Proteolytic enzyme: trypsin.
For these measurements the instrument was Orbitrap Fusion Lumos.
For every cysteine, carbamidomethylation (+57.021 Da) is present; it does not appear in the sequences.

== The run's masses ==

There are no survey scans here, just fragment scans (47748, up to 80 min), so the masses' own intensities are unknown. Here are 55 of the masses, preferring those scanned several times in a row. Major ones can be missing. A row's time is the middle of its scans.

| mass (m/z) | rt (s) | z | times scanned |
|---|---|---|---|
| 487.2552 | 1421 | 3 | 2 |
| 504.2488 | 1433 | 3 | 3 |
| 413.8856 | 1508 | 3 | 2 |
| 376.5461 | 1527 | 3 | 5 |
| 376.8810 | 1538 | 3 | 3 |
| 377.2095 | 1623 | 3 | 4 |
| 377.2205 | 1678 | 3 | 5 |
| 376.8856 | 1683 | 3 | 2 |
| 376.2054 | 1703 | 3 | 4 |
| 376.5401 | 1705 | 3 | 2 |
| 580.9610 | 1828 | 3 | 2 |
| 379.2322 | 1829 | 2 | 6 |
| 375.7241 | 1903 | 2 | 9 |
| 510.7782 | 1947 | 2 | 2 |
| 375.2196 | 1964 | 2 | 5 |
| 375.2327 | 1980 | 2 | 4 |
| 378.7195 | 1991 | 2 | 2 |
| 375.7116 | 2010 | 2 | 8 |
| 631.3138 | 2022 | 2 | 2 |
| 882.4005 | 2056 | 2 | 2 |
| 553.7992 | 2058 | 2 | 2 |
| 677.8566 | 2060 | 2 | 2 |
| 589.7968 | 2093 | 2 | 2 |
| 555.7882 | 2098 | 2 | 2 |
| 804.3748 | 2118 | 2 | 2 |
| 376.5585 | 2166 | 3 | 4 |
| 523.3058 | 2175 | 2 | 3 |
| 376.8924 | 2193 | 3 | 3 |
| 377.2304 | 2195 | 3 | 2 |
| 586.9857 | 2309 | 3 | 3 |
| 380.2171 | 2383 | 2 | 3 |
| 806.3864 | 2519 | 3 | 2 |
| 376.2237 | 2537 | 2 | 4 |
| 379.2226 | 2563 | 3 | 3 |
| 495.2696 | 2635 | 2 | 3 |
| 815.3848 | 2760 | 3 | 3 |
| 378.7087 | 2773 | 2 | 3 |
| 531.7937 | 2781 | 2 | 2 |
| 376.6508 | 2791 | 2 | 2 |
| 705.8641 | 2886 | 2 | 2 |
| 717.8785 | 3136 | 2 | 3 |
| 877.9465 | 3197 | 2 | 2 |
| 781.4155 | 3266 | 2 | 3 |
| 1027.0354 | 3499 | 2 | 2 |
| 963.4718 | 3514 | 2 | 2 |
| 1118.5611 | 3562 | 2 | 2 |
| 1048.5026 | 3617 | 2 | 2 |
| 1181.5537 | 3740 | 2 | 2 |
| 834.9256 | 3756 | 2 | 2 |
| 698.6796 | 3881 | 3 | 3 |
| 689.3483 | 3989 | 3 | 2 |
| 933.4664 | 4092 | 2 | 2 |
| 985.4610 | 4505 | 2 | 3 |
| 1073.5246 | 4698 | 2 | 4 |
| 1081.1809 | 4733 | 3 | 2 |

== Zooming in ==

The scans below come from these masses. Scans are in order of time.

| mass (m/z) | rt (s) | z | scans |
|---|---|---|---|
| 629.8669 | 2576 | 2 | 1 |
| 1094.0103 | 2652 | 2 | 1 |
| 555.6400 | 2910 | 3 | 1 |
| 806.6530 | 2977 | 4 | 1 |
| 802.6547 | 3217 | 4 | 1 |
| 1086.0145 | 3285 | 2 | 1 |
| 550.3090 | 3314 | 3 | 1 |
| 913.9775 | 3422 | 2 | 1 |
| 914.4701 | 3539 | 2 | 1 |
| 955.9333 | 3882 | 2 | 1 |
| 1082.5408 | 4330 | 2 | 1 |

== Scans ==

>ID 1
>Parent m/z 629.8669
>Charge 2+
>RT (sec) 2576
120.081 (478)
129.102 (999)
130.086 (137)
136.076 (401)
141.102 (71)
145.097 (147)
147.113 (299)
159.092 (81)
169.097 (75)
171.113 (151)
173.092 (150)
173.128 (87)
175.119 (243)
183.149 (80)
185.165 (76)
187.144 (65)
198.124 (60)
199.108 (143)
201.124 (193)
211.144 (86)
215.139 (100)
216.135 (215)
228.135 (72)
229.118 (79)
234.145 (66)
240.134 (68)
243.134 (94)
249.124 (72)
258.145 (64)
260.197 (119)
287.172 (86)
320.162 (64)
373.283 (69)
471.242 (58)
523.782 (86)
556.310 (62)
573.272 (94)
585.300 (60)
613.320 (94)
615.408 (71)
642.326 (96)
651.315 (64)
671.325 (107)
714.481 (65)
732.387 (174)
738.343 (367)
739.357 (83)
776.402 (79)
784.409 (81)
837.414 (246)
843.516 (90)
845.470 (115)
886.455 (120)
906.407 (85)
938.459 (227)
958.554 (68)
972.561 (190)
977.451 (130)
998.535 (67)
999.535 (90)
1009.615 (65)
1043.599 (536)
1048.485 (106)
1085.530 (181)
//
Explained peaks: 129.102 y(1)-H2O, 130.086 y(1)-NH3, 147.113 y(1), 198.124 b(2)-H2O, 199.108 b(2)-NH3, 216.135 b(2), 260.197 y(2), 287.172 b(3), 373.283 y(3), 471.242 internal EEVL, 615.408 y(5), 714.481 y(6), 843.516 y(7), 886.455 b(8), 972.561 y(8), 999.535 b(9), 1043.599 y(9)
Best match: SKAEEVLEILK
Assignment confidence: 99%

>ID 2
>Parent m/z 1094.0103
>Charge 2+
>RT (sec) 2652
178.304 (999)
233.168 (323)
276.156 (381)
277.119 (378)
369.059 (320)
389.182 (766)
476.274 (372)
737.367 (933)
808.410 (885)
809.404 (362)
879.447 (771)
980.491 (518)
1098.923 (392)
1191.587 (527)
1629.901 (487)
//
Explained peaks: 276.156 y(2), 277.119 internal FE, 476.274 y(4), 737.367 y(7), 808.410 y(8), 879.447 y(9), 980.491 y(10), 1191.587 y(12)-CH4SO
Best match: VALDFEQEM[+15.9949]QTAASSSSIEK
Assignment confidence: 45%
Lower-ranked matches: VALDFEQEM[+15.9949]QTAASSSSLEK, 45%
I/L variants: identical fragment masses.

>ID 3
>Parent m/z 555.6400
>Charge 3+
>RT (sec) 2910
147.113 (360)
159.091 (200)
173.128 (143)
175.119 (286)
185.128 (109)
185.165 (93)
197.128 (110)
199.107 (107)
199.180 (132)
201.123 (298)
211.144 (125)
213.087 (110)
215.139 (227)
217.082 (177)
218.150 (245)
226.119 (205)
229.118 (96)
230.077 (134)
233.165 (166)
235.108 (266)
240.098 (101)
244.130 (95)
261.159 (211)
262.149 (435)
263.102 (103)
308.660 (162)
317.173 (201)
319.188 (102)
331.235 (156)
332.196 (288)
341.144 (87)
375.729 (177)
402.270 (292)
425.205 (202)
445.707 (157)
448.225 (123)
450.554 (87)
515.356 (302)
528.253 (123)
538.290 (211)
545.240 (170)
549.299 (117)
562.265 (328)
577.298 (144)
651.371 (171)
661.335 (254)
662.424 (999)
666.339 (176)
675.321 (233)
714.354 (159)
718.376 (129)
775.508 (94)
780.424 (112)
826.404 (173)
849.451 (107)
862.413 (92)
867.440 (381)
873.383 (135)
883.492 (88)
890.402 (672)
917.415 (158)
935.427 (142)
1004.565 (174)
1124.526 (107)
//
Explained peaks: 147.113 y(1), 201.123 y(2)-NH3, 218.150 y(2), 331.235 y(3), 332.196 internal FLA, 402.270 y(4), 445.707 b(8)^2, 448.225 b(4), 515.356 y(5), 545.240 b(5)-NH3, 562.265 b(5), 661.335 b(6), 662.424 y(6), 718.376 y(13)^2, 775.508 y(7), 826.404 b(8)-CH4SO, 862.413 a(8), 873.383 b(8)-NH3, 890.402 b(8)
Best match: KTAM[+15.9949]NVNDIFLAIAK
Assignment confidence: 98%

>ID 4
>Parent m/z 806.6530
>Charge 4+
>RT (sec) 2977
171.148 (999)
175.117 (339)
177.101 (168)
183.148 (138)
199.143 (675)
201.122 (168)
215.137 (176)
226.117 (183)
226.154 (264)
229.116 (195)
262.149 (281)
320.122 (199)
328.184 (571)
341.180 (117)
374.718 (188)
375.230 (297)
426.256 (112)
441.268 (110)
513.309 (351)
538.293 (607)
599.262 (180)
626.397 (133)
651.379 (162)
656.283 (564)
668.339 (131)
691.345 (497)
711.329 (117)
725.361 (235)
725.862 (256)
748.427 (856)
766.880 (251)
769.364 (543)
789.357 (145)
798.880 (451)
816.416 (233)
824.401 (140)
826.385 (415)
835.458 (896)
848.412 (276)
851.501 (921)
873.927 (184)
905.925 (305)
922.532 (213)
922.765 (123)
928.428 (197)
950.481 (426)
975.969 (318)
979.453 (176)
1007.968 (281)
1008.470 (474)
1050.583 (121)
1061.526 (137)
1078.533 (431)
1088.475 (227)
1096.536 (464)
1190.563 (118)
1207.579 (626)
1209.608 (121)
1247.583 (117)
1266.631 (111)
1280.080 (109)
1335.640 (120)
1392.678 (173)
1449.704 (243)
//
Explained peaks: 171.148 a(2), 175.117 y(1), 199.143 b(2), 262.149 y(2), 328.184 b(3), 374.718 y(6)^2, 375.230 y(3), 441.268 b(4), 538.293 y(4), 651.379 y(5), 748.427 y(6), 835.458 y(7), 928.428 y(25)^3, 950.481 y(8), 1061.526 y(9)-NH3, 1078.533 y(9), 1190.563 y(10)-NH3, 1207.579 y(10)
Best match: VVELPKTDEGLGFNVM[+15.9949]GGR[+0.9840]EQN[+0.9840]SPIYISR
Assignment confidence: 70%
Lower-ranked matches: VVELPKTDEGLGFN[+0.9840]VM[+15.9949]GGREQN[+0.9840]SPIYISR, 15%
Same sequence; the site is what is uncertain.

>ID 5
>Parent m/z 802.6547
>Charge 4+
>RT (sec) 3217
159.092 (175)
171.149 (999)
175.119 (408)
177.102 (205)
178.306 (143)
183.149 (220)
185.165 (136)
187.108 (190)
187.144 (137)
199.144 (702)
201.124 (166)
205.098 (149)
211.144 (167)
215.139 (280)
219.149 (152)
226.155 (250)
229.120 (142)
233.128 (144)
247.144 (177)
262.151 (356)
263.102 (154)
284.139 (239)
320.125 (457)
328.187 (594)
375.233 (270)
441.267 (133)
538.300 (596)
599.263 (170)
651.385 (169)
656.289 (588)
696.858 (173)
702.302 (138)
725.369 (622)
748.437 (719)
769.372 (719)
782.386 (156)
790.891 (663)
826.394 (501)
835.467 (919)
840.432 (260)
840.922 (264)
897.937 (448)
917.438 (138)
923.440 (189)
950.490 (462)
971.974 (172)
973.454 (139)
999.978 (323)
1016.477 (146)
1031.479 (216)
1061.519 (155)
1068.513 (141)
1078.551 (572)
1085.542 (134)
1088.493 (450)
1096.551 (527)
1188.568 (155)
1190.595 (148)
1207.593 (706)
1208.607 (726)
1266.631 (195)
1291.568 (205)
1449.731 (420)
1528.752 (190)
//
Explained peaks: 171.149 a(2), 175.119 y(1), 199.144 b(2), 262.151 y(2), 328.187 b(3), 375.233 y(3), 441.267 b(4), 538.300 y(4), 651.385 y(5), 748.437 y(6), 835.467 y(7), 950.490 y(8), 1061.519 y(9)-NH3, 1078.551 y(9), 1207.593 y(10), 1208.607 y(10) M+1
Best match: VVELPKTDEGLGFNVMGGR[+0.9840]EQN[+0.9840]SPIYISR
Assignment confidence: 85%

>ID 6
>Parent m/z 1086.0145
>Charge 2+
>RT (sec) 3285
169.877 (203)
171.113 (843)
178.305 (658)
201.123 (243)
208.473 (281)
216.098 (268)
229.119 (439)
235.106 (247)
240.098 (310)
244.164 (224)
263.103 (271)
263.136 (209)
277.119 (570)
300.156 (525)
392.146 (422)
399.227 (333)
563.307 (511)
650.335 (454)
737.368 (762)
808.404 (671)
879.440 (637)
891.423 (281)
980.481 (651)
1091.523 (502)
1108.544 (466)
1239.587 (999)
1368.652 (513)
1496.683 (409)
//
Explained peaks: 171.113 b(2), 201.123 internal SI, 229.119 internal LD, 235.106 internal DF-CO, 263.103 internal DF, 277.119 internal FE, 300.156 internal ALD, 392.146 internal DFE, 399.227 b(4), 563.307 y(5), 650.335 y(6), 737.368 y(7), 808.404 y(8), 879.440 y(9), 980.481 y(10), 1091.523 y(11)-NH3, 1108.544 y(11), 1239.587 y(12), 1496.683 y(14)
Best match: VALDFEQEMQTAASSSSIEK
Assignment confidence: 50%
Lower-ranked matches: VALDFEQEMQTAASSSSLEK, 50%
I/L variants: identical fragment masses.

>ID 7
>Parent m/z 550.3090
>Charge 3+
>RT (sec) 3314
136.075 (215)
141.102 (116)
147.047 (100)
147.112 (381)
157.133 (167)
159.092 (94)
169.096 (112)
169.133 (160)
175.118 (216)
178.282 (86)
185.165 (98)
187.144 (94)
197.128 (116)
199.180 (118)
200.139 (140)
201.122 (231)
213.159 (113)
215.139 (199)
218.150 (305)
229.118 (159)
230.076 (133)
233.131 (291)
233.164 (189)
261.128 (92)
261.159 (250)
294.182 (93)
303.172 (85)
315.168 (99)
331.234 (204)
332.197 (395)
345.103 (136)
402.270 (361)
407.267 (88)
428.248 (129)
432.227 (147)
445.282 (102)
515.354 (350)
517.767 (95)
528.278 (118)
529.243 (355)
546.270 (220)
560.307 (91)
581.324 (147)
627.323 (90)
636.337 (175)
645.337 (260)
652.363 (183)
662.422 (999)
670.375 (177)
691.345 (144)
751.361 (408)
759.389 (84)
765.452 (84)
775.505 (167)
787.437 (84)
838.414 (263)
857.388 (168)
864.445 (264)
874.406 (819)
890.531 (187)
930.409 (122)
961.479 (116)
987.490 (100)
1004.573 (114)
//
Relative to scan 3, this peptide measures about 15.99 Da lighter. Recurring here: scan 3's y(1), y(2), y(3), y(4), y(5), y(6) and y(7). Shifted by that mass: scan 3's b(4) to 432.227, b(5) to 546.270, b(6) to 645.337, b(8) to 874.406.
Explained peaks: 147.112 y(1), 200.139 y(2)-H2O, 201.122 y(2)-NH3, 218.150 y(2), 229.118 internal DI, 230.076 internal ND, 233.164 internal IF-CO, 261.159 internal IF, 331.234 y(3), 332.197 internal FLA, 402.270 y(4), 432.227 b(4), 445.282 internal IFLA, 515.354 y(5), 529.243 b(5)-NH3, 546.270 b(5), 627.323 b(6)-H2O, 645.337 b(6), 662.422 y(6), 775.505 y(7), 857.388 b(8)-NH3, 874.406 b(8), 890.531 y(8), 987.490 b(9), 1004.573 y(9)
Best match: KTAMNVNDIFLAIAK
Assignment confidence: 98%

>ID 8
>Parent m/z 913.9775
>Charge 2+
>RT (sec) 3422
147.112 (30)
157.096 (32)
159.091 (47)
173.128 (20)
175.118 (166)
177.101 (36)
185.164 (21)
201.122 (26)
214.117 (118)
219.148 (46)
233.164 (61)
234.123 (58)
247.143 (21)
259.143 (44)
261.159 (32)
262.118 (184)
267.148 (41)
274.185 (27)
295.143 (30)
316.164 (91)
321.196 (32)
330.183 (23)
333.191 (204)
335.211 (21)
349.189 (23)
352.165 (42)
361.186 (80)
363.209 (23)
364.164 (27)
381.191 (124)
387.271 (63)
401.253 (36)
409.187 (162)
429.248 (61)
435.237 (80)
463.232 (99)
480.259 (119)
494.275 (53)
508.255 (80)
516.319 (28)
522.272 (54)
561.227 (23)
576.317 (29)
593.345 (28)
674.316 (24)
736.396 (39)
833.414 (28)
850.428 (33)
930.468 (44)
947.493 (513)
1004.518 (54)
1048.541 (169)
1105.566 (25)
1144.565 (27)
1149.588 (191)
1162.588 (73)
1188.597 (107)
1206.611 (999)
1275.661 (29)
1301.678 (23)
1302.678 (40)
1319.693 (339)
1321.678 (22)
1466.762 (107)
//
Explained peaks: 157.096 b(2), 175.118 y(1), 214.117 b(3), 233.164 internal FI-CO, 261.159 internal FI, 262.118 internal GGF, 267.148 internal FF-CO, 274.185 y(2), 295.143 internal FF, 333.191 a(4), 352.165 internal GFF, 361.186 b(4), 387.271 y(3), 409.187 internal GGFF, 480.259 a(5), 508.255 b(5), 561.227 internal PNGYE, 674.316 internal PNGYEL, 736.396 y(6), 833.414 y(7)-NH3, 930.468 y(8)-NH3, 947.493 y(8), 1048.541 y(9), 1149.588 y(10), 1188.597 y(11)-H2O, 1206.611 y(11), 1301.678 y(12)-H2O, 1302.678 y(12)-NH3, 1319.693 y(12), 1466.762 y(13)
Best match: VGGFFIGTTPNGYELVR
Assignment confidence: 99%

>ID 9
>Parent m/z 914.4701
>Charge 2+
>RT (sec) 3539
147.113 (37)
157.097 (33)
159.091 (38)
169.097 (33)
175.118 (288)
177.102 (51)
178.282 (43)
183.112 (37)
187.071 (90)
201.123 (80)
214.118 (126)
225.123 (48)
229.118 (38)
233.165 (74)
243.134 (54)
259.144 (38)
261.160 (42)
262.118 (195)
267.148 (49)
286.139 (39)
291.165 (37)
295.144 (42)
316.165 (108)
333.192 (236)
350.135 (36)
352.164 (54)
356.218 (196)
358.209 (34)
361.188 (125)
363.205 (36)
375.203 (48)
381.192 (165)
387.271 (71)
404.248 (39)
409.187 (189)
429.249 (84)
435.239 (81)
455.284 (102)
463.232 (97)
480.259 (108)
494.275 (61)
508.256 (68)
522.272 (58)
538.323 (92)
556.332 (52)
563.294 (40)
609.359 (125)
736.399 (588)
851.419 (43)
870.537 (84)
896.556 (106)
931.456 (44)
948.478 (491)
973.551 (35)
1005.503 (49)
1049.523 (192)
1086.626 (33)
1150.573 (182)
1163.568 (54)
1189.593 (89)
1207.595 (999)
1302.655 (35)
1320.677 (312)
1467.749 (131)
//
Relative to scan 8, this peptide measures about 0.99 Da heavier. Shared peaks include scan 8's b(2), b(3), b(4), b(5), y(1), y(3) and y(6). Moved by the same mass: that scan's y(8) to 948.478, y(9) to 1049.523, y(10) to 1150.573, y(11) to 1207.595, y(12) to 1320.677.
Explained peaks: 157.097 b(2), 175.118 y(1), 214.118 b(3), 225.123 internal EL-H2O, 233.165 internal FI-CO, 243.134 internal EL, 261.160 internal FI, 262.118 internal GGF, 267.148 internal FF-CO, 295.144 internal FF, 333.192 a(4), 350.135 internal GYE, 352.164 internal GFF, 361.188 b(4), 387.271 y(3), 409.187 internal GGFF, 480.259 a(5), 508.256 b(5), 736.399 y(6), 851.419 y(7), 931.456 y(8)-NH3, 948.478 y(8), 1049.523 y(9), 1150.573 y(10), 1189.593 y(11)-H2O, 1207.595 y(11), 1302.655 y(12)-H2O, 1320.677 y(12), 1467.749 y(13)
Best match: VGGFFIGTTPN[+0.9840]GYELVR
Assignment confidence: 99%

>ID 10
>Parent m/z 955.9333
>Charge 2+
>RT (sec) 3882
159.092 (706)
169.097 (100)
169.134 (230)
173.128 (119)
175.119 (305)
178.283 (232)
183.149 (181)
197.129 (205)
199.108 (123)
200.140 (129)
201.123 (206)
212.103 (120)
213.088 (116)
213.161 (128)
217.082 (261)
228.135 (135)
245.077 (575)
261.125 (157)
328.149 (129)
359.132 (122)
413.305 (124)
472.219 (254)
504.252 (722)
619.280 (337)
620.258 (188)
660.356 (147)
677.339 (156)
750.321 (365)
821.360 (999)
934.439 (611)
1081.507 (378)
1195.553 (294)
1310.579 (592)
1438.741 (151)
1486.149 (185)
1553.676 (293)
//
Explained peaks: 159.092 imm. W, 175.119 y(1), 217.082 a(2), 245.077 b(2), 359.132 internal GWD, 472.219 internal IGWD, 750.321 y(6), 821.360 y(7), 934.439 y(8), 1081.507 y(9), 1195.553 y(10), 1310.579 y(11), 1553.676 y(13)
Best match: DEIGWDNFLAM[+15.9949]DANQR
Assignment confidence: 90%

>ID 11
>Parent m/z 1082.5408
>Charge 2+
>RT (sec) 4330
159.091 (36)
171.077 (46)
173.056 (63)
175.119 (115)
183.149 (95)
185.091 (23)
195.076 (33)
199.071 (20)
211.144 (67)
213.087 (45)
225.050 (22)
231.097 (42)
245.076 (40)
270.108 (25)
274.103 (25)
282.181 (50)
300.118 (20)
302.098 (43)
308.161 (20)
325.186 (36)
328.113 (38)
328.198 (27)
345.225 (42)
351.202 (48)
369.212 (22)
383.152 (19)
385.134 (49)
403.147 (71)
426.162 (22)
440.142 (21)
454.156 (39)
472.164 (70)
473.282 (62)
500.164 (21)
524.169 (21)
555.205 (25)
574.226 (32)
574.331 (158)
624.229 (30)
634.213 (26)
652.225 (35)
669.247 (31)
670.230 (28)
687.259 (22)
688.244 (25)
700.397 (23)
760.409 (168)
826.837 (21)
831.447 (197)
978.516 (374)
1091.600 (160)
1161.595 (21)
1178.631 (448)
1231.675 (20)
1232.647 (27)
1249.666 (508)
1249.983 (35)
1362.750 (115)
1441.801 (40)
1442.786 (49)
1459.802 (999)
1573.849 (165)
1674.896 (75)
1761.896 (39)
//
Explained peaks: 159.091 imm. W, 173.056 b(2), 175.119 y(1), 183.149 internal PI-CO, 211.144 internal PI, 213.087 internal ET-H2O, 231.097 internal ET, 245.076 internal N[+0.9840]E, 274.103 a(3), 282.181 internal PIA, 302.098 b(3), 325.186 internal NPI, 328.198 y(3)-NH3, 345.225 y(3), 369.212 internal PIAS, 385.134 b(4)-H2O, 403.147 b(4), 472.164 b(5)-H2O, 473.282 y(4), 574.331 y(5), 687.259 b(7)-H2O, 688.244 b(7)-NH3, 760.409 y(6), 831.447 y(7), 978.516 y(8), 1091.600 y(9), 1161.595 y(10)-NH3, 1178.631 y(10), 1232.647 y(11)-NH3, 1249.666 y(11), 1362.750 y(12), 1441.801 y(13)-H2O, 1442.786 y(13)-NH3, 1459.802 y(13), 1573.849 y(14), 1674.896 y(15)
Best match: GN[+0.9840]ETSTNPIASIFAWTQGLR
Assignment confidence: 98%

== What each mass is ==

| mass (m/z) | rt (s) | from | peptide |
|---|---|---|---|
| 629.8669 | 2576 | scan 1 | SKAEEVLEILK |
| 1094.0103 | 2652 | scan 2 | VALDFEQEM[+15.9949]QTAASSSSIEK (I or L uncertain) |
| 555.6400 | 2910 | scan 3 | KTAM[+15.9949]NVNDIFLAIAK |
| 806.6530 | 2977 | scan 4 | VVELPKTDEGLGFNVM[+15.9949]GGR[+0.9840]EQN[+0.9840]SPIYISR (site uncertain) |
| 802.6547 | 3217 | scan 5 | VVELPKTDEGLGFNVMGGR[+0.9840]EQN[+0.9840]SPIYISR |
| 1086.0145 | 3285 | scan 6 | VALDFEQEMQTAASSSSIEK (I or L uncertain) |
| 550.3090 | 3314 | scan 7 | KTAMNVNDIFLAIAK |
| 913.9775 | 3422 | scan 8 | VGGFFIGTTPNGYELVR |
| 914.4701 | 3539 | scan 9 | VGGFFIGTTPN[+0.9840]GYELVR |
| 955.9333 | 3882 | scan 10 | DEIGWDNFLAM[+15.9949]DANQR |
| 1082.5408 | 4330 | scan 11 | GN[+0.9840]ETSTNPIASIFAWTQGLR |